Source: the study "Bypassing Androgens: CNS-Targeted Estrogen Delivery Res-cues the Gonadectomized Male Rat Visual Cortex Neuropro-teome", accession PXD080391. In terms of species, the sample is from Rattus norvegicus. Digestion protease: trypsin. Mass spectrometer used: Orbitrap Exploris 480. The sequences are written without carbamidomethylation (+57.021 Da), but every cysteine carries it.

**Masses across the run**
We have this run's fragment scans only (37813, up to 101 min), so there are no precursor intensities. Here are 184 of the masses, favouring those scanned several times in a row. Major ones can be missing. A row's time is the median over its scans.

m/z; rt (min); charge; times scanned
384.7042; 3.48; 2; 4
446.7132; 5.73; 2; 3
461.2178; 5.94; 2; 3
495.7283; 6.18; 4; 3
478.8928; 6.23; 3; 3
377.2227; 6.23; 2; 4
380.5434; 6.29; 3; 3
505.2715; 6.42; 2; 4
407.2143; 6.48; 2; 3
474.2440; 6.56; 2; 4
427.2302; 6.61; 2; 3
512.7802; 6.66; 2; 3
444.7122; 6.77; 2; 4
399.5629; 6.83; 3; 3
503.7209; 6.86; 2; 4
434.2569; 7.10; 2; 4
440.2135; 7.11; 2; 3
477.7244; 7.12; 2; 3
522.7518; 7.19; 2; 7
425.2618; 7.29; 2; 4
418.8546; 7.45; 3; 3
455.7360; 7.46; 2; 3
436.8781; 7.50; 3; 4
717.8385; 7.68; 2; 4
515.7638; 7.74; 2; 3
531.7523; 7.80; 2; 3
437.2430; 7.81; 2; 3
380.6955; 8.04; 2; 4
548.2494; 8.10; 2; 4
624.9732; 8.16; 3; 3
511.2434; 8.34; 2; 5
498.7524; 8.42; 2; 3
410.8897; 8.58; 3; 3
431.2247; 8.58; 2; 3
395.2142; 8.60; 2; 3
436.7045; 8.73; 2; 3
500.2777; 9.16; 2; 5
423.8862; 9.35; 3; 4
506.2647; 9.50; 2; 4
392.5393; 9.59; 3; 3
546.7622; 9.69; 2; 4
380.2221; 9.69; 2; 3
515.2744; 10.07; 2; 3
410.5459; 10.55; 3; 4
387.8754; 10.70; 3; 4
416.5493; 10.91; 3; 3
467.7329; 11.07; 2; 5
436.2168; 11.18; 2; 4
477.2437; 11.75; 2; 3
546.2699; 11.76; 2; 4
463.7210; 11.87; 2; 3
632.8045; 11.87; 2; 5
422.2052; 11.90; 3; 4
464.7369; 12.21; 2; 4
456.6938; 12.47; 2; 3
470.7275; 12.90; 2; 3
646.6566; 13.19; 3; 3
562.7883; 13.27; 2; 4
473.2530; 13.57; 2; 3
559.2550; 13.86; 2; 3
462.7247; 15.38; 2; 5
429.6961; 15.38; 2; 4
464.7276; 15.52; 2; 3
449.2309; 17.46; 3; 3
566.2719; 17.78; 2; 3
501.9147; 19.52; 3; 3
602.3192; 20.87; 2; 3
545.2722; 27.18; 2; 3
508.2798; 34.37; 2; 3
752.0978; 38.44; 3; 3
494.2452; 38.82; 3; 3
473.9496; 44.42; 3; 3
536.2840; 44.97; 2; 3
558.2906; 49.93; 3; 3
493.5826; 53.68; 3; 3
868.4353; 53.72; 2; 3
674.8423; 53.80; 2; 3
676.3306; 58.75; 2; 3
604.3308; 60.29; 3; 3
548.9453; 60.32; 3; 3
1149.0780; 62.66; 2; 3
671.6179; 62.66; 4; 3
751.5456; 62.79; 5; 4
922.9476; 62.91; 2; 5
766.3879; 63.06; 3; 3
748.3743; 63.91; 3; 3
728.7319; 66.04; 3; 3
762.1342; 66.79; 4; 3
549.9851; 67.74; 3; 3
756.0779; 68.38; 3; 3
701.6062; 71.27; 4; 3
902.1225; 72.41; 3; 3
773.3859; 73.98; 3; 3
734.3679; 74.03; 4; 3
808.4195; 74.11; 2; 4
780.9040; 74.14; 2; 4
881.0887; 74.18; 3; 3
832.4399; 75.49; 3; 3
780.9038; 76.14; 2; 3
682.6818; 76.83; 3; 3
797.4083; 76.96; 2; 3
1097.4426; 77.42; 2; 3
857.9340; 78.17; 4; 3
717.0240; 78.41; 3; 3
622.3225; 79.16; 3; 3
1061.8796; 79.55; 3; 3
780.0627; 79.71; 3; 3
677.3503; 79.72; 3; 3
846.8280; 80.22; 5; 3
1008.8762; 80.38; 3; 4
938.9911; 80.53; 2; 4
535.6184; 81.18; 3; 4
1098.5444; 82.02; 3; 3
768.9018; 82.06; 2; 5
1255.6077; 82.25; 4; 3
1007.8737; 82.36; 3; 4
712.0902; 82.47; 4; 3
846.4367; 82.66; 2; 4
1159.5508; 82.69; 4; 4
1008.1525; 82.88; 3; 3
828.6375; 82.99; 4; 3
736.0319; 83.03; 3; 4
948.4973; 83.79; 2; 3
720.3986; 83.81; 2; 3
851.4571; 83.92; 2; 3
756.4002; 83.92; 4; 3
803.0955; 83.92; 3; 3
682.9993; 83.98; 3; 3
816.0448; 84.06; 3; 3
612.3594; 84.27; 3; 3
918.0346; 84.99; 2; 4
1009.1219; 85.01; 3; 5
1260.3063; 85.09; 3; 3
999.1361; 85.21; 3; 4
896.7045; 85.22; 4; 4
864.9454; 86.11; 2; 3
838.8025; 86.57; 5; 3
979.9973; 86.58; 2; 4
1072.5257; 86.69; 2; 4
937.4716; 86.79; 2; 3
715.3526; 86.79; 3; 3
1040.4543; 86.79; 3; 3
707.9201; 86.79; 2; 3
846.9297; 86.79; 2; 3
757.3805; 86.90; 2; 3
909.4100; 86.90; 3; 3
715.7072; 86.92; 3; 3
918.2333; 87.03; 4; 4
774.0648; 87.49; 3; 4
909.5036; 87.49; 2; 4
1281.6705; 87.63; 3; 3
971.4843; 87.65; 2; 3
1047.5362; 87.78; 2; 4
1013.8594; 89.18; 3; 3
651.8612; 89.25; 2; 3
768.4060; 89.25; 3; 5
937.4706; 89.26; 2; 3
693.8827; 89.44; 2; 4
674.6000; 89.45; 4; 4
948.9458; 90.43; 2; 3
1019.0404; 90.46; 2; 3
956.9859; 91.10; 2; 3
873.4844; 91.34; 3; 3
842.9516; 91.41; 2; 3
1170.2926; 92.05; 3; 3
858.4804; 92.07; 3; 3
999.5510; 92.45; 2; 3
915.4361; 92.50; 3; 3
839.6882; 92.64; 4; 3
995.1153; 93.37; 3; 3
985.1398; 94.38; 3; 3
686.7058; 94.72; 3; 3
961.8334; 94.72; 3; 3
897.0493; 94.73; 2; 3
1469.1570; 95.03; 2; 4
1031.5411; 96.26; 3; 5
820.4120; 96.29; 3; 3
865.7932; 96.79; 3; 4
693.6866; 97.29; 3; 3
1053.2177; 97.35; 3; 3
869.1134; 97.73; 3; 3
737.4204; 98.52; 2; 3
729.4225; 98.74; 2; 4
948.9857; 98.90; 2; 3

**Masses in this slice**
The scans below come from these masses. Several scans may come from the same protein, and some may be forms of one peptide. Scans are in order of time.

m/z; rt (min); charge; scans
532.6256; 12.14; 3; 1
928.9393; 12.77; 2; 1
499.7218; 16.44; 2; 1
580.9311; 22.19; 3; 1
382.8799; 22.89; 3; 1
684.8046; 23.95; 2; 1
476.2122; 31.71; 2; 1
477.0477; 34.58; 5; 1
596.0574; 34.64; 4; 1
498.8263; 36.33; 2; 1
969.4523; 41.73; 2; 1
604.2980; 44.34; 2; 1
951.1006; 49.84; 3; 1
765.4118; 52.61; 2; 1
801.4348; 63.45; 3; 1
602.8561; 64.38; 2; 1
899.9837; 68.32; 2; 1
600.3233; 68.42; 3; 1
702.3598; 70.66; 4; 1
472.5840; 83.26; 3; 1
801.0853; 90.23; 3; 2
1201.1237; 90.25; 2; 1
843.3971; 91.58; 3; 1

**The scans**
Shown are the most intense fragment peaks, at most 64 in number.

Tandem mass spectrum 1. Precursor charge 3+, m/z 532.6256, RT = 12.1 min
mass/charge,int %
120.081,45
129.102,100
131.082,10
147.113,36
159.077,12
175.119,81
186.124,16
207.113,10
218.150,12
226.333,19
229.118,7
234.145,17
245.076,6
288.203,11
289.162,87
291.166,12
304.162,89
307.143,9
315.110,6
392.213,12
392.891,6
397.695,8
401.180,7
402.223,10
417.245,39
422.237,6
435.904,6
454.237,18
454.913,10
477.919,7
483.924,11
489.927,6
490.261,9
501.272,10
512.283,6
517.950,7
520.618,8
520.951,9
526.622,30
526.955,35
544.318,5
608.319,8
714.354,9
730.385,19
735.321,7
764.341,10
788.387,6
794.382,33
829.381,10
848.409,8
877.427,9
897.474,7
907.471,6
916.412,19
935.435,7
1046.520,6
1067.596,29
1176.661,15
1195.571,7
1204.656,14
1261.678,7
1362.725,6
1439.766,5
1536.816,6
Fragment annotation: 129.102 (y1-H2O), 147.113 (y1), 234.145 (y2), 291.166 (y3), 392.213 (y4), 526.622 (prec-H2O^3+), 526.955 (prec-NH3^3+), 788.387 (y8), 1067.596 (b10), 1176.661 (a11), 1204.656 (b11), 1362.725 (b13), 1439.766 (y14)
Assignment: RPRPTTVTTGHTGSK 0.99

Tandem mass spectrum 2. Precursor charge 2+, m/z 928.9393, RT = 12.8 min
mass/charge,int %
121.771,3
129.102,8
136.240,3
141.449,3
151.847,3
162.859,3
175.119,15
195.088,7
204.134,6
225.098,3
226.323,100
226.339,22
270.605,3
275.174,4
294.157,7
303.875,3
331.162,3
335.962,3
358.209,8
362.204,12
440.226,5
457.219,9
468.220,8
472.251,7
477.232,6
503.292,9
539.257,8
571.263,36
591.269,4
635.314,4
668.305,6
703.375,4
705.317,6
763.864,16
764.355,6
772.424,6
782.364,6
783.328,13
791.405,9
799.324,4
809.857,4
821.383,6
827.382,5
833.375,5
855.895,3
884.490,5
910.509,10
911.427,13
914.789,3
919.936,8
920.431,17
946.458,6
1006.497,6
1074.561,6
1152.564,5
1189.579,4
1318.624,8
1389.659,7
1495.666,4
Fragment annotation: 129.102 (y1-H2O), 204.134 (y2), 275.174 (y3), 331.162 (b3), 362.204 (y4), 440.226 (a4), 468.220 (b4), 477.232 (y5), 539.257 (b5), 591.269 (y6), 668.305 (b6), 705.317 (y7), 763.864 (y14^2+), 783.328 (b7), 821.383 (y15^2+), 827.382 (b15^2+), 833.375 (y8), 855.895 (b16^2+), 911.427 (b8), 919.936 (prec-H2O^2+), 920.431 (prec-NH3^2+), 946.458 (y9), 1006.497 (b9-H2O), 1074.561 (y10), 1152.564 (b10), 1189.579 (y11), 1318.624 (y12), 1389.659 (y13), 1495.666 (b13)
Assignment: SKDHAEDKLQNNDSAGK 0.99

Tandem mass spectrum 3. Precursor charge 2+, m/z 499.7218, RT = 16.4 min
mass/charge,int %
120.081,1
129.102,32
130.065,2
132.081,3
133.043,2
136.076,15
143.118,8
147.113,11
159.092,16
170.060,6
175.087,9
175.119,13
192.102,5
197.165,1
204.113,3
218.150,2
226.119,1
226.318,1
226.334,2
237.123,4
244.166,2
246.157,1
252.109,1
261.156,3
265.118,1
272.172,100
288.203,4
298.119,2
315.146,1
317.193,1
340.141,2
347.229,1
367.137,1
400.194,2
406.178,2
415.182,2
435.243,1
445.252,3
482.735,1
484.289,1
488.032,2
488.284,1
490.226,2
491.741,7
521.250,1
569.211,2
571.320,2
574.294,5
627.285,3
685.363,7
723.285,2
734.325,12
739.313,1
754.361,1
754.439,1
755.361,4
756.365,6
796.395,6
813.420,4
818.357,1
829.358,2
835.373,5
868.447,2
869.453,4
Fragment annotation: 133.043 (Imm-C(cam)), 136.076 (Imm-Y), 175.119 (y1), 237.123 (a2), 246.157 (y2), 265.118 (b2), 317.193 (y3), 445.252 (y4), 574.294 (y5), 734.325 (y6), 835.373 (y7)
Assignment: YTCEQAAR 0.99

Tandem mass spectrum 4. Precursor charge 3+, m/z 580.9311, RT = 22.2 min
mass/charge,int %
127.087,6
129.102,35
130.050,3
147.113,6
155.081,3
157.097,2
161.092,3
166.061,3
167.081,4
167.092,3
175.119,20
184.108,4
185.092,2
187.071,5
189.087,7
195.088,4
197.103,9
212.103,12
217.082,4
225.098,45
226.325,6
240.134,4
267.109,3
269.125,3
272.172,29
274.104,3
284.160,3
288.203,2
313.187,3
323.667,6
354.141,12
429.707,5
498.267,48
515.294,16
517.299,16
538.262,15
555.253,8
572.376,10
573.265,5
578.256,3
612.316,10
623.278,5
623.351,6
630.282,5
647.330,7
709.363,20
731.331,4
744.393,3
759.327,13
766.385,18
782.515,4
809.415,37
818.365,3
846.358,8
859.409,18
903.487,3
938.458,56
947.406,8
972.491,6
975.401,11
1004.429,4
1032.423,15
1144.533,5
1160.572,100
Fragment annotation: 175.119 (y1), 189.087 (a2), 217.082 (b2), 269.125 (internal GPN), 272.172 (y2), 274.104 (internal GES), 498.267 (y4), 555.253 (b5-H2O), 573.265 (b5), 612.316 (y5), 630.282 (b6), 709.363 (y6), 731.331 (a7), 759.327 (b7), 766.385 (y7), 818.365 (a8), 846.358 (b8), 947.406 (a9), 975.401 (b9), 1004.429 (a10), 1032.423 (b10)
Assignment: ESRAEGESEGPNPEPR 0.99
Likely interfering peptide: SHEGETAYIR, charge 2, m/z 581.78; its peaks: 225.098 (b2), 288.203 (y2), 354.141 (b3), 623.351 (y5), 809.415 (y7), 938.458 (y8)

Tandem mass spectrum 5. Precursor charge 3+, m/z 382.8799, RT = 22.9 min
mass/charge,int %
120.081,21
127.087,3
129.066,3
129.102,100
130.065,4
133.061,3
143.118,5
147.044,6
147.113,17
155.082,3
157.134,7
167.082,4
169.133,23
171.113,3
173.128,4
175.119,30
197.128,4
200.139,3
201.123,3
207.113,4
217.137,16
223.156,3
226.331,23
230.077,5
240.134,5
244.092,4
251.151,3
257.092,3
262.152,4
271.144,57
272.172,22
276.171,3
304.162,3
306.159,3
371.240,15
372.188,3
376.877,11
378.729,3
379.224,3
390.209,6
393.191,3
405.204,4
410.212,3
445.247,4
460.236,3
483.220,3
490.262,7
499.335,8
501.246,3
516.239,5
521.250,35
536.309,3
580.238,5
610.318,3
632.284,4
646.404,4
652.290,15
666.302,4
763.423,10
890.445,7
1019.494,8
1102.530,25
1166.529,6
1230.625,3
Fragment annotation: 120.081 (Imm-F), 175.119 (y1), 240.134 (b2-H2O), 272.172 (y2), 371.240 (y3), 372.188 (internal KDQ), 376.877 (prec-H2O^3+), 379.224 (y6-NH3^2+), 445.247 (y7^2+), 483.220 (b4-H2O), 499.335 (y4), 646.404 (y5)
Assignment: EKDQFKVPR 0.99

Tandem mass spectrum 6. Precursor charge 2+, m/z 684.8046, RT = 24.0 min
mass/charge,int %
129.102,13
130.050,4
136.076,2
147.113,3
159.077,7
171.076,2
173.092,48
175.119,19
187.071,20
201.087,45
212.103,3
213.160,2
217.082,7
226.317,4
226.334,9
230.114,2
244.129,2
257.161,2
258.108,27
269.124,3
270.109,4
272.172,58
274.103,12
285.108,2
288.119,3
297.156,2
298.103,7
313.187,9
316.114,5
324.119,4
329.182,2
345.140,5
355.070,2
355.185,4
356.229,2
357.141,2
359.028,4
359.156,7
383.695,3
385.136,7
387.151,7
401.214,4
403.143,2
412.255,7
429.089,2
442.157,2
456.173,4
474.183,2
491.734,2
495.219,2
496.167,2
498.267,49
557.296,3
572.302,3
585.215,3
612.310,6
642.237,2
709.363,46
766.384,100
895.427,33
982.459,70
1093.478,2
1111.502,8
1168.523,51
Compared with scan 4, this peptide measures about 372.18 Da lighter. The peaks in common include that scan's y1, y2, y4, y5, y6 and y7. Shifted by that mass: scan 4's b5 to 201.087 (b2 here), b6 to 258.108 (b3 here), b7 to 387.151 (b4 here), b8 to 474.183 (b5 here).
Fragment annotation: 159.077 (internal EG-CO), 173.092 (a2), 175.119 (y1), 187.071 (internal EG), 201.087 (b2), 212.103 (internal PN), 217.082 (internal ES), 230.114 (a3), 258.108 (b3), 269.124 (internal GPN), 272.172 (y2), 274.103 (internal GES), 298.103 (internal EGE-H2O), 316.114 (internal EGE), 355.185 (y6^2+), 359.156 (a4), 383.695 (y7^2+), 387.151 (b4), 401.214 (y3), 403.143 (internal EGES), 456.173 (b5-H2O), 474.183 (b5), 491.734 (y9^2+), 498.267 (y4), 585.215 (b6-H2O), 612.310 (y5), 642.237 (b7-H2O), 709.363 (y6), 766.384 (y7), 895.427 (y8), 982.459 (y9), 1111.502 (y10), 1168.523 (y11)
Assignment: AEGESEGPNPEPR 0.99

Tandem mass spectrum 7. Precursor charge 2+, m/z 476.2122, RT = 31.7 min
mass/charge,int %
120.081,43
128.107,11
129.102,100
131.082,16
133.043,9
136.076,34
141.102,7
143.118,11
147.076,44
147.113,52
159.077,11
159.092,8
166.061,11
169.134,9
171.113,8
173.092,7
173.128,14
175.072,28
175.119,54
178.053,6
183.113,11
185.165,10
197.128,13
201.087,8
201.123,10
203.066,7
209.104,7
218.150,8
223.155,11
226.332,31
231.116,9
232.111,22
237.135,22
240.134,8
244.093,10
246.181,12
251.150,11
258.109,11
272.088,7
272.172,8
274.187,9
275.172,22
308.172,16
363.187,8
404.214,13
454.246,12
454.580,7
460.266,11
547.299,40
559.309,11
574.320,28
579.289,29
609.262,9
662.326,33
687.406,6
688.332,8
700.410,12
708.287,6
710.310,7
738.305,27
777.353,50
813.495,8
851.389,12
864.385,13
Fragment annotation: 147.076 (a2), 159.092 (Imm-W), 175.072 (b2), 175.119 (y1), 272.088 (b3-H2O), 274.187 (y2), 460.266 (y3), 547.299 (y4), 662.326 (y5), 777.353 (y6), 864.385 (y7)
Assignment: SSDDSWVR 0.99

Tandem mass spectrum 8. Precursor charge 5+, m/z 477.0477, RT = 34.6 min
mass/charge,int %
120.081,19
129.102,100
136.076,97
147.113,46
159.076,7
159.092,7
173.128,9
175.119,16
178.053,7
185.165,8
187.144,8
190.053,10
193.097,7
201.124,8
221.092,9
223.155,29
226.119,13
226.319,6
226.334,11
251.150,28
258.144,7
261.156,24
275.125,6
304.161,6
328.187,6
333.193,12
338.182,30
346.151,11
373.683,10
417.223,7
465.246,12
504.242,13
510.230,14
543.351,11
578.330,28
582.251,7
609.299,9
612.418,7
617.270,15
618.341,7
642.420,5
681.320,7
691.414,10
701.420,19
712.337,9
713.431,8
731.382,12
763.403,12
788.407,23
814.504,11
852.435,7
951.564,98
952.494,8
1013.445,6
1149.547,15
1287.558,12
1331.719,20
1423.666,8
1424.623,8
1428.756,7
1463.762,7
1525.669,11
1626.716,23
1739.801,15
Fragment annotation: 129.102 (y1-H2O), 147.113 (y1), 159.092 (Imm-W), 258.144 (y2-H2O), 504.242 (y5), 543.351 (b5), 642.420 (b6), 712.337 (y7), 1013.445 (y9), 1287.558 (y11), 1424.623 (y12), 1525.669 (y13), 1626.716 (y14), 1739.801 (y15)
Assignment: VKLTTVLTTHHHWDHAGGNEK 0.99
Likely interfering peptide: HIDVLINK, charge 2, m/z 476.28; its peaks: 251.150 (b2), 261.156 (y2), 465.246 (b4), 578.330 (b5), 691.414 (b6), 701.420 (y6), 814.504 (y7)

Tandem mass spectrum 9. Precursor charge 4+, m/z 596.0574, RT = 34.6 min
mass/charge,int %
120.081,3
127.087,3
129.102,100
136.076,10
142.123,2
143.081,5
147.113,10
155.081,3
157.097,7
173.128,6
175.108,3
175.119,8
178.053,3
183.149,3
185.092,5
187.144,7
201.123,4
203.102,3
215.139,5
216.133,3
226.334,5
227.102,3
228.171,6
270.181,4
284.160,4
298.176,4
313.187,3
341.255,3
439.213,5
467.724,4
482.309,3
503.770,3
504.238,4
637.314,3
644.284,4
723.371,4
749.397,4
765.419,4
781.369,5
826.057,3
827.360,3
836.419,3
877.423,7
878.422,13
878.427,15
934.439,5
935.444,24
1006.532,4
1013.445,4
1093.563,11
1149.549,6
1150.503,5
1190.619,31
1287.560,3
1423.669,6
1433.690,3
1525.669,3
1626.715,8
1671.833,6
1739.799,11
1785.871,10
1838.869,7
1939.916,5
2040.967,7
The same neutral mass as scan 8, at another charge and at about the same time. Recurring here: scan 8's y1, y5, y9, y11, y13, y14 and y15.
Fragment annotation: 129.102 (y1-H2O), 147.113 (y1), 228.171 (b2), 341.255 (b3), 504.238 (y5), 644.284 (y11^2+), 827.360 (y8), 1013.445 (y9), 1150.503 (y10), 1287.560 (y11), 1525.669 (y13), 1626.715 (y14), 1739.799 (y15), 1838.869 (y16), 1939.916 (y17), 2040.967 (y18)
Assignment: VKLTTVLTTHHHWDHAGGNEK 0.99

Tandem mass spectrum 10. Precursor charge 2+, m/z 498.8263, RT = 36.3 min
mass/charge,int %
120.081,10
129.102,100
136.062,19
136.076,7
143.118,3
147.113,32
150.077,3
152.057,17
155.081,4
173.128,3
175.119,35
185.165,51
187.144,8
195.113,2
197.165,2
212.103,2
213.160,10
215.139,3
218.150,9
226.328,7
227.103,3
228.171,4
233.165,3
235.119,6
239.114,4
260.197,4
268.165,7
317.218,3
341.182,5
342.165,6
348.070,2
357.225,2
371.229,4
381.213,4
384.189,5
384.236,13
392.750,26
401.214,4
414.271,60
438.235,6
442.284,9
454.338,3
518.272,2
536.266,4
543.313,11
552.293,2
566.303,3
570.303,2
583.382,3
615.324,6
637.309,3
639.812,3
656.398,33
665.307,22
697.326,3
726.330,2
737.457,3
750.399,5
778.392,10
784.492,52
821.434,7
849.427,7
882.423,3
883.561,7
Fragment annotation: 129.102 (y1-H2O), 147.113 (y1), 155.081 (internal PG), 185.165 (a2), 213.160 (b2), 227.103 (internal EP), 228.171 (internal VK), 260.197 (y2), 268.165 (internal PGL), 317.218 (y3), 371.229 (internal KLE), 384.236 (y7-NH3^2+), 392.750 (y7^2+), 414.271 (y4), 442.284 (y8^2+), 454.338 (b4), 543.313 (y5), 583.382 (b5), 656.398 (y6), 737.457 (b7), 784.492 (y7), 883.561 (y8)
Assignment: LVKLEPGLK 0.99

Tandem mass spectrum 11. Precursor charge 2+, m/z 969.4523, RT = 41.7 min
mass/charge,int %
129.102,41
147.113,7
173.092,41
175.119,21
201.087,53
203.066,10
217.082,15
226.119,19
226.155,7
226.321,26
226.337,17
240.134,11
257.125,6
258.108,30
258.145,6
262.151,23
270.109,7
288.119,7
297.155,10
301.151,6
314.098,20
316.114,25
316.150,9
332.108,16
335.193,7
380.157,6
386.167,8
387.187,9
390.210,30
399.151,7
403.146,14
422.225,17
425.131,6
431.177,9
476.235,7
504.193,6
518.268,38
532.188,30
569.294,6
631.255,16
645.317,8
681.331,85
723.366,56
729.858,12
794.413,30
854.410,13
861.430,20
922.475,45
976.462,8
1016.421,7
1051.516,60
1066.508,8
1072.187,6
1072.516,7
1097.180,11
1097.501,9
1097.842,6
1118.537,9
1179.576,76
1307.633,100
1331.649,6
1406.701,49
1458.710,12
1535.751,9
Fragment annotation: 173.092 (a2), 175.119 (y1), 201.087 (b2), 203.066 (internal DS), 217.082 (internal SE), 257.125 (internal QQ), 258.108 (internal QE), 262.151 (y2), 288.119 (a3), 314.098 (internal EDS-H2O), 316.114 (b3), 316.150 (internal SEV), 332.108 (internal EDS), 386.167 (internal QQE), 390.210 (y3), 403.146 (b4), 431.177 (internal DSEV), 504.193 (a5), 518.268 (y4), 532.188 (b5), 631.255 (b6), 645.317 (y10-H2O^2+), 681.331 (y5), 794.413 (y6), 922.475 (y7), 1016.421 (b9), 1051.516 (y8), 1179.576 (y9), 1307.633 (y10), 1406.701 (y11), 1535.751 (y12)
Assignment: AEDSEVQQEQIYQQSR 0.90

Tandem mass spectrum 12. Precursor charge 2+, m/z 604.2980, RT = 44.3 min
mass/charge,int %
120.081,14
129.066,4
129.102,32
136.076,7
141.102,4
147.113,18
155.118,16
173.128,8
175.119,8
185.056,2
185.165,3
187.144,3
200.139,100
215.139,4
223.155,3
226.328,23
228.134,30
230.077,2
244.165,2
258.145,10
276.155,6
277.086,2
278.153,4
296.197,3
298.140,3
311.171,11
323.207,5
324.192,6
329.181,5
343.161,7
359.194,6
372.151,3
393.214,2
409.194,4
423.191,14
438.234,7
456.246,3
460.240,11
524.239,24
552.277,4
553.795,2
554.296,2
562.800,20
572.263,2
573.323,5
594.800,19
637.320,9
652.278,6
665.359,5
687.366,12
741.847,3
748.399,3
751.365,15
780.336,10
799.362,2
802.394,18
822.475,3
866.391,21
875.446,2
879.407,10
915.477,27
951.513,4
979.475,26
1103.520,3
Fragment annotation: 129.102 (y1-H2O), 147.113 (y1), 200.139 (a2), 228.134 (b2), 278.153 (y2), 311.171 (b3-H2O), 329.181 (b3), 372.151 (internal QQD), 409.194 (y3), 652.278 (y5), 780.336 (y6), 879.407 (y7)
Assignment: NLTVQQDMMK 0.90

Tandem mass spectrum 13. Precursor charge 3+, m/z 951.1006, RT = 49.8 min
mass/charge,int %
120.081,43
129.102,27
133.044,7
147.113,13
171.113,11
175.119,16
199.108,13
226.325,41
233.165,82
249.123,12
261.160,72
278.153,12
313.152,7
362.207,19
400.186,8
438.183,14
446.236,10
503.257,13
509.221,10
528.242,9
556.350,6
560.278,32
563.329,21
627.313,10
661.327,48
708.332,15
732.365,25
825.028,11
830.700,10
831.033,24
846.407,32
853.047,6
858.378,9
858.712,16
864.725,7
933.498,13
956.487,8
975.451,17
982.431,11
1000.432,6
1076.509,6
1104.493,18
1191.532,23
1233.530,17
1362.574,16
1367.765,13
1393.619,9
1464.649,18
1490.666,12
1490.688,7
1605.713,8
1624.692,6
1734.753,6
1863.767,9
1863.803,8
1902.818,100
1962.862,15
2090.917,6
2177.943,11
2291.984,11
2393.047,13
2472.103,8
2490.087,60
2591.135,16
Fragment annotation: 120.081 (Imm-F), 171.113 (internal TP-CO), 175.119 (y1), 199.108 (internal TP), 233.165 (a2), 249.123 (internal FT), 261.160 (b2), 313.152 (internal PTN), 362.207 (b3), 400.186 (internal PTNS), 446.236 (y4), 503.257 (y5), 528.242 (internal PTNSQ), 560.278 (y6), 627.313 (internal PTNSQV), 661.327 (y7), 732.365 (y8), 830.700 (y23^3+), 831.033 (y23^3+ iso1), 846.407 (y9), 975.451 (y10), 1104.493 (y11), 1233.530 (y12), 1362.574 (y13), 1490.666 (y14), 1605.713 (y15), 1734.753 (y16), 1863.767 (y17), 1962.862 (y18), 2090.917 (y19), 2177.943 (y20), 2393.047 (y22), 2472.103 (y23-H2O), 2490.087 (y23), 2591.135 (y24)
Assignment: LFTPTNSQVEEDKEEEENATGGPSSR 0.99

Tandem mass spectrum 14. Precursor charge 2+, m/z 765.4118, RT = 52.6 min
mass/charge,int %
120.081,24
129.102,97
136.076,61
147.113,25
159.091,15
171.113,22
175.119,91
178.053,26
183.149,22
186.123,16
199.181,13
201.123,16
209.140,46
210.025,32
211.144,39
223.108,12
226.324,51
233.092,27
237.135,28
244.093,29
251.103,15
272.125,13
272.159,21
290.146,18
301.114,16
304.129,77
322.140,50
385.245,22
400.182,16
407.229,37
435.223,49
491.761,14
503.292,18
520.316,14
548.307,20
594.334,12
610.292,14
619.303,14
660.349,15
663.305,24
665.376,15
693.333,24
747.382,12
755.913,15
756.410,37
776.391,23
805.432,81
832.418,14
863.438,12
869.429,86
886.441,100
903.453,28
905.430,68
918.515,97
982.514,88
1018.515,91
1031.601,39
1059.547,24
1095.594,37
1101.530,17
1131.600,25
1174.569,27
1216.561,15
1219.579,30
Fragment annotation: 136.076 (Imm-Y), 175.119 (y1), 223.108 (a2), 233.092 (b2-H2O), 251.103 (b2), 272.159 (internal SAL), 304.129 (b3-H2O), 322.140 (b3), 385.245 (internal SALI), 407.229 (a4), 435.223 (b4), 491.761 (y9^2+), 520.316 (a5), 548.307 (b5), 594.334 (y5), 665.376 (y6), 756.410 (prec-H2O^2+), 805.432 (y8-CH4SO), 869.429 (y8), 918.515 (y9-CH4SO), 982.514 (y9), 1031.601 (y10-CH4SO), 1095.594 (y10)
Assignment: YSALILGM[Oxidation]AYGAKR 0.99

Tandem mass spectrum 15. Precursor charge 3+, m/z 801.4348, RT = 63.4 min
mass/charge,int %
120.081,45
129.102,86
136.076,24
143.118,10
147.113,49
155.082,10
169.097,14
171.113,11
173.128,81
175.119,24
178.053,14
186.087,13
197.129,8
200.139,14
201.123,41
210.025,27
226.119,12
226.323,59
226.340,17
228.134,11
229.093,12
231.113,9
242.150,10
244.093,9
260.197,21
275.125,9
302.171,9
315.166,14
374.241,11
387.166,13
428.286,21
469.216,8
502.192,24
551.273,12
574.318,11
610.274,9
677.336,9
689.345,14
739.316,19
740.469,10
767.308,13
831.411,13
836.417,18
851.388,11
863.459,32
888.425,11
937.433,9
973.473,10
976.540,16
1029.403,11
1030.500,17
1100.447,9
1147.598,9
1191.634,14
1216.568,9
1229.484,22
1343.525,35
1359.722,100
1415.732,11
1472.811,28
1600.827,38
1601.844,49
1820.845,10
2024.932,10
Fragment annotation: 173.128 (a2), 175.119 (y1), 201.123 (b2), 228.134 (internal GGI), 302.171 (b3), 315.166 (internal QSV), 863.459 (y8), 976.540 (y9), 1191.634 (y11), 1359.722 (y13), 1472.811 (y14)
Assignment: TVTSGGIQSVLPASQLGSTVDTKR 0.90

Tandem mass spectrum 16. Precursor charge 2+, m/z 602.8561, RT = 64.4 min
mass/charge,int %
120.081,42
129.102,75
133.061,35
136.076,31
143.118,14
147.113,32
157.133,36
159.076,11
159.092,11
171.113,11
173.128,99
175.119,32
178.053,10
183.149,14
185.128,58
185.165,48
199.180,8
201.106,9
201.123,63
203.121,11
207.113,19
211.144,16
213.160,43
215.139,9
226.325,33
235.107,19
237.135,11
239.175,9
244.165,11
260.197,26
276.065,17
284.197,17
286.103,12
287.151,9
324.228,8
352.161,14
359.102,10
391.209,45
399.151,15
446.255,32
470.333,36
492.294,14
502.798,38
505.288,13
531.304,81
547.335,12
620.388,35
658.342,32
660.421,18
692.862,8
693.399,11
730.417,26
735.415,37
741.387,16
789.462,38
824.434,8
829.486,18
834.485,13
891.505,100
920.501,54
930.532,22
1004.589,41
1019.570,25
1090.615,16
Fragment annotation: 120.081 (Imm-F), 173.128 (a2), 175.119 (y1), 201.123 (b2), 284.197 (internal LIG), 446.255 (y8^2+), 492.294 (y4), 502.798 (y9^2+), 620.388 (y5), 735.415 (y6), 834.485 (y7), 891.505 (y8), 1004.589 (y9)
Assignment: SLIGVDKFLGR 0.99

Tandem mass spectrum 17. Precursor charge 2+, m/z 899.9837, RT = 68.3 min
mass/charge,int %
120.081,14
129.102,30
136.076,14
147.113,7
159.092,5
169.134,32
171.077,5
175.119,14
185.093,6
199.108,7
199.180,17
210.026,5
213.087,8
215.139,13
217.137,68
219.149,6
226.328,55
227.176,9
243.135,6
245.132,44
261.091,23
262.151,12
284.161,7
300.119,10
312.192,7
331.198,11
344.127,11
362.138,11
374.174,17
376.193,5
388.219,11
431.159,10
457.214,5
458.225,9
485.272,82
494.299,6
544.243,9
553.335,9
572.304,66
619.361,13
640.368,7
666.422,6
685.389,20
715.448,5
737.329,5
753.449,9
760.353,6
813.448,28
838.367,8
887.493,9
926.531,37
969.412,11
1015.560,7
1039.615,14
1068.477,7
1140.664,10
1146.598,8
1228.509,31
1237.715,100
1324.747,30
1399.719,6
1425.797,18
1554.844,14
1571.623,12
Fragment annotation: 129.102 (y1-H2O), 147.113 (y1), 185.093 (internal SP), 199.108 (internal PT), 199.180 (internal LL-CO), 215.139 (internal TL), 217.137 (a2), 227.176 (internal LL), 245.132 (b2), 261.091 (internal ME), 312.192 (internal PTL), 331.198 (y3), 344.127 (internal MET-H2O), 362.138 (internal MET), 374.174 (b3), 388.219 (y4), 457.214 (b4-H2O), 485.272 (y5), 544.243 (b5-H2O), 553.335 (internal PTLLQ), 572.304 (y6), 619.361 (y12^2+), 666.422 (internal PTLLQI), 685.389 (y7), 760.353 (b7), 813.448 (y8), 926.531 (y9), 1039.615 (y10), 1140.664 (y11), 1237.715 (y12), 1324.747 (y13), 1425.797 (y14), 1554.844 (y15)
Assignment: IMETSPTLLQISPGPSK 0.99

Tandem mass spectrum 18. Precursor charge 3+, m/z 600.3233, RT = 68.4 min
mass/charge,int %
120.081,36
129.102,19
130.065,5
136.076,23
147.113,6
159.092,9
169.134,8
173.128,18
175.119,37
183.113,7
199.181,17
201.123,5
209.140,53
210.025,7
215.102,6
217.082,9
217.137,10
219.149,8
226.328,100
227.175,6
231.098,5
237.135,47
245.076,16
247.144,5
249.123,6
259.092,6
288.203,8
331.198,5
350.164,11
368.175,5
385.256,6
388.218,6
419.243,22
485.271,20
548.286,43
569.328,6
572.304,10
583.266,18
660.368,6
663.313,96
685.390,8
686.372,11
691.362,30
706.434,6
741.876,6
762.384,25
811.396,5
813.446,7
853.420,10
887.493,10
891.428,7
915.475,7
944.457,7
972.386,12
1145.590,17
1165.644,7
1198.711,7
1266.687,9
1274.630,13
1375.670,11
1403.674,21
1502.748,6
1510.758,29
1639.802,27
The same neutral mass as scan 17, at another charge and at about the same time. Recurring here: scan 17's y1, y3, y4, y5, y6, y7 and y8.
Fragment annotation: 129.102 (y1-H2O), 147.113 (y1), 217.137 (a2), 331.198 (y3), 388.218 (y4), 485.271 (y5), 572.304 (y6), 685.390 (y7), 813.446 (y8)
Assignment: IMETSPTLLQISPGPSK 0.90

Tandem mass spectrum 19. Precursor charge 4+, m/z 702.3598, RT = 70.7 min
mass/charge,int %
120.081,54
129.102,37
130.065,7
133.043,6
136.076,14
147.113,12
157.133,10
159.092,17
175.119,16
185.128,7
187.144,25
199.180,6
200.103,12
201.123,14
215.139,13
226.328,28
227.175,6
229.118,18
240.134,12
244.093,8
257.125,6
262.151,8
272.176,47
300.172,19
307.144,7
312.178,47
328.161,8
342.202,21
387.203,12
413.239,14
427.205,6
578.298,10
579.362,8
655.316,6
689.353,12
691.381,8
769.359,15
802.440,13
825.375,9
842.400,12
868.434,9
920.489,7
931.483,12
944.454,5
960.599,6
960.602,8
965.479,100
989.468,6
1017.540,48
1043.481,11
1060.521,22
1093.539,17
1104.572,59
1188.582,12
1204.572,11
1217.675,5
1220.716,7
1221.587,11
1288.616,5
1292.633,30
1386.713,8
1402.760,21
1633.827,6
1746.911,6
Fragment annotation: 120.081 (b2-H2O^2+), 157.133 (internal AI-CO), 175.119 (y1), 185.128 (internal AI), 199.180 (internal LI-CO), 200.103 (internal AQ), 201.123 (internal EV-CO), 227.175 (internal LI), 229.118 (internal EV), 240.134 (b2-NH3), 244.093 (internal NE), 257.125 (y6^3+), 312.178 (y2), 328.161 (y5^2+), 342.202 (internal IDL), 413.239 (internal AIDL), 427.205 (y3), 578.298 (b10-H2O^2+), 655.316 (y5), 769.359 (y6), 825.375 (b7-NH3), 842.400 (b7), 868.434 (y7), 965.479 (y8), 989.468 (b8), 1043.481 (b9-NH3), 1093.539 (y9), 1204.572 (y10-NH3), 1221.587 (y10), 1288.616 (b11), 1292.633 (y11), 1633.827 (y14), 1746.911 (y15)
Assignment: QKEVNENFAIDLIAQQPVNEVDHR 0.99
Likely interfering peptide: TLQEEINALESR, charge 2, m/z 701.86; its peaks: 215.139 (b2), 262.151 (y2), 689.353 (y6), 802.440 (y7), 931.483 (y8), 1060.521 (y9), 1188.582 (y10)

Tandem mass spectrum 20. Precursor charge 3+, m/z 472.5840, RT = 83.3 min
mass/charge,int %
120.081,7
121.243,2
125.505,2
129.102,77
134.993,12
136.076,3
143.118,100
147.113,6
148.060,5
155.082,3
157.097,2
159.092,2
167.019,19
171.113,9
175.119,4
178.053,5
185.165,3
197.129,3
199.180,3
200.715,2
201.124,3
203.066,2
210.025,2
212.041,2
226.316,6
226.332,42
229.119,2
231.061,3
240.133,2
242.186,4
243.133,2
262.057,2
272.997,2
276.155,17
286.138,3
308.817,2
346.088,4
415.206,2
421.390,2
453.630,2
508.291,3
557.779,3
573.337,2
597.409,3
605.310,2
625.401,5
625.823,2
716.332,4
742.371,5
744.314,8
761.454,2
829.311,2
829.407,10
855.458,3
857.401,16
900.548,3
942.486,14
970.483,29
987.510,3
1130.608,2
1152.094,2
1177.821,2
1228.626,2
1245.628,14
Fragment annotation: 143.118 (a2), 148.060 (y1), 171.113 (b2), 276.155 (y2), 286.138 (b3), 346.088 (internal DDD), 508.291 (y8^2+), 900.548 (y7), 1130.608 (y9), 1245.628 (y10)
Assignment: GLDDDLRELLKE 0.99

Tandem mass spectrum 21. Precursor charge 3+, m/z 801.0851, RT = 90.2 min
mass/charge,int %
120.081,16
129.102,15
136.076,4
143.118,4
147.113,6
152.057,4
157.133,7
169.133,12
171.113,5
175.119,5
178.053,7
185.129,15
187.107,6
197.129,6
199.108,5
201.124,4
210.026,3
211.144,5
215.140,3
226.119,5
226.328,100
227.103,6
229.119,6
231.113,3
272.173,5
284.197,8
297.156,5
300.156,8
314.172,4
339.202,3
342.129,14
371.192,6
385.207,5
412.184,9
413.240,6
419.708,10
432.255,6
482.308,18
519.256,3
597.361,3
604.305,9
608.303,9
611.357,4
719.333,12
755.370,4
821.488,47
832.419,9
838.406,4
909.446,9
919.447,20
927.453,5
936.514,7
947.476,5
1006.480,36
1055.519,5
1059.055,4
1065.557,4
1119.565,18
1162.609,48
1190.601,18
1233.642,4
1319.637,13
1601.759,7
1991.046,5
Fragment annotation: 120.081 (Imm-F), 175.119 (y1), 226.119 (b3), 272.173 (y2), 297.156 (b4), 342.129 (internal PED), 412.184 (internal PAQD), 482.308 (y4), 608.303 (internal PAQDPV), 611.357 (y5), 719.333 (b8-NH3), 821.488 (y7), 936.514 (y8), 1055.519 (b11), 1065.557 (y9), 1162.609 (y10), 1233.642 (y11)
Assignment: GAPAQDPVFTALAPEDPLEPLPR 0.99
Likely interfering peptide: LAVEALSSLDGDLSGR, charge 2, m/z 801.92; its peaks: 185.129 (b2), 284.197 (b3), 413.240 (b4), 432.255 (y4), 597.361 (b6), 604.305 (y6), 832.419 (y8), 919.447 (y9), 1006.480 (y10), 1119.565 (y11), 1190.601 (y12), 1319.637 (y13)

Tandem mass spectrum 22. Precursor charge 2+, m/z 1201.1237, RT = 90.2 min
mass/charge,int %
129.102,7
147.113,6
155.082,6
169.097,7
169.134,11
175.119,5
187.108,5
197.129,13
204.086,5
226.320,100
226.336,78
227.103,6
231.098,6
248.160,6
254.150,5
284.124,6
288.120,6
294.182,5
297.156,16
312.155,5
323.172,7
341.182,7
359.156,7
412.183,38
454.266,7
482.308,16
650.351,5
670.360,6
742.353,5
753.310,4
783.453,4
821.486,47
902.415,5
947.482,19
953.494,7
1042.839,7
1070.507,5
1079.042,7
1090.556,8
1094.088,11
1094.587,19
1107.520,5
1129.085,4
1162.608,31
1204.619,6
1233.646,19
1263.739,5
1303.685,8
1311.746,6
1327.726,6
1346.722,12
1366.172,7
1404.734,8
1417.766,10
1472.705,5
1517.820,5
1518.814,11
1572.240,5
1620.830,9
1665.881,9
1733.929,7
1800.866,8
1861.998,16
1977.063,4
The same neutral mass as scan 21, at another charge and at about the same time. Shared peaks include scan 21's b4, y1, y4, y7, y10 and y11.
Fragment annotation: 175.119 (y1), 297.156 (b4), 312.155 (internal DPV), 412.183 (internal PAQD), 482.308 (y4), 821.486 (y7), 1162.608 (y10), 1233.646 (y11), 1346.722 (y12), 1417.766 (y13), 1518.814 (y14), 1665.881 (y15), 1861.998 (y17)
Assignment: GAPAQDPVFTALAPEDPLEPLPR 0.98

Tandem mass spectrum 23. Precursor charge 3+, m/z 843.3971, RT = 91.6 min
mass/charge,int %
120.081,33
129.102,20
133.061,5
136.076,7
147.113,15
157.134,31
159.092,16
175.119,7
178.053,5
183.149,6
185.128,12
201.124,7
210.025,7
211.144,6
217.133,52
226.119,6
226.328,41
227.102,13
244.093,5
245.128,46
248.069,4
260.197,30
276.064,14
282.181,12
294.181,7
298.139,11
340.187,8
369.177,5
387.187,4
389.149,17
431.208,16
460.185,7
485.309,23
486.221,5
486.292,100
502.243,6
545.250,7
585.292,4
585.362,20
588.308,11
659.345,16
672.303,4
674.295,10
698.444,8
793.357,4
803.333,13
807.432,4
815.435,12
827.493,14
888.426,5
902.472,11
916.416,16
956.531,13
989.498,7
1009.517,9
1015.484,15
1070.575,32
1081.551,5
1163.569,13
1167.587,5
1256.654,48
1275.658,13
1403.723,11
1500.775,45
Fragment annotation: 120.081 (Imm-F), 175.119 (y1), 248.069 (a2), 276.064 (b2), 389.149 (b3), 460.185 (b4), 588.308 (y6), 659.345 (y7), 815.435 (y9), 902.472 (y10), 989.498 (y11), 1163.569 (y13)
Assignment: DCLAPSTLCSFLSSSSGVAGVGAER 0.90

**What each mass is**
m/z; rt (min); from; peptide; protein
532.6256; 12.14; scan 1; RPRPTTVTTGHTGSK; Camk1d
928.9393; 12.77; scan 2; SKDHAEDKLQNNDSAGK; Srsf4
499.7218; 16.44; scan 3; YTCEQAAR; Camk1d
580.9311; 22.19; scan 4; ESRAEGESEGPNPEPR; Srsf4
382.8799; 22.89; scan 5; EKDQFKVPR; Hagh
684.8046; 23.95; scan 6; AEGESEGPNPEPR; Srsf4
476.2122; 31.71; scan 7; SSDDSWVR; Rab11fip5
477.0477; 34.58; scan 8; VKLTTVLTTHHHWDHAGGNEK; Hagh
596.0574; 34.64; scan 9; VKLTTVLTTHHHWDHAGGNEK; Hagh
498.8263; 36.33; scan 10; LVKLEPGLK; Hagh
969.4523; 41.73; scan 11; AEDSEVQQEQIYQQSR; UPF0449 protein C19orf25 homolog (Q6AY72)
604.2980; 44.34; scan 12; NLTVQQDMMK; Hagh
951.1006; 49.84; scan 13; LFTPTNSQVEEDKEEEENATGGPSSR; Rab11fip5
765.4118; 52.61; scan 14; YSALILGM[Oxidation]AYGAKR; Atp5me
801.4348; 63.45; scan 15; TVTSGGIQSVLPASQLGSTVDTKR; Rab11fip5
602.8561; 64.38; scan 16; SLIGVDKFLGR; Rab11fip5
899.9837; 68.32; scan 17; IMETSPTLLQISPGPSK; Rab11fip5
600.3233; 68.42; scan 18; IMETSPTLLQISPGPSK; Rab11fip5
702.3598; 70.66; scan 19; QKEVNENFAIDLIAQQPVNEVDHR; Ndufs6
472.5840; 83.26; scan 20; GLDDDLRELLKE; Cpped1
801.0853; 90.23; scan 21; GAPAQDPVFTALAPEDPLEPLPR; UPF0449 protein C19orf25 homolog (Q6AY72)
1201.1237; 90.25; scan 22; GAPAQDPVFTALAPEDPLEPLPR; UPF0449 protein C19orf25 homolog (Q6AY72)
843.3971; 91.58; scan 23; DCLAPSTLCSFLSSSSGVAGVGAER; Camk1d

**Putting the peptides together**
- Scans 1, 3 and 23: 3 peptides of calcium/calmodulin-dependent protein kinase (Camk1d, A6JLY7). These scans cover residues 268-275 and 346-385 of its 385 residues.
- Scans 2, 4 and 6: 3 peptides of Serine and arginine rich splicing factor 4 (Srsf4, G3V798). These scans cover residues 270-286 and 420-435 of its 488 residues.
- Scans 5, 8, 9, 10 and 12: 4 peptides of Hydroxyacylglutathione hydrolase, mitochondrial (Hagh, O35952). These scans cover residues 42-51, 94-123 and 300-308 of its 309 residues.
- Scans 7, 13, 15, 16, 17 and 18: 5 peptides of Rab11 family-interacting protein 5 (Rab11fip5, A0A0G2K1W1). These scans cover residues 116-126, 381-388, 890-915, 1225-1248 and 1301-1317 of its 1317 residues.
- Scans 11, 21 and 22: 2 peptides of UPF0449 protein C19orf25 homolog (Q6AY72). These scans cover residues 29-67 of its 109 residues.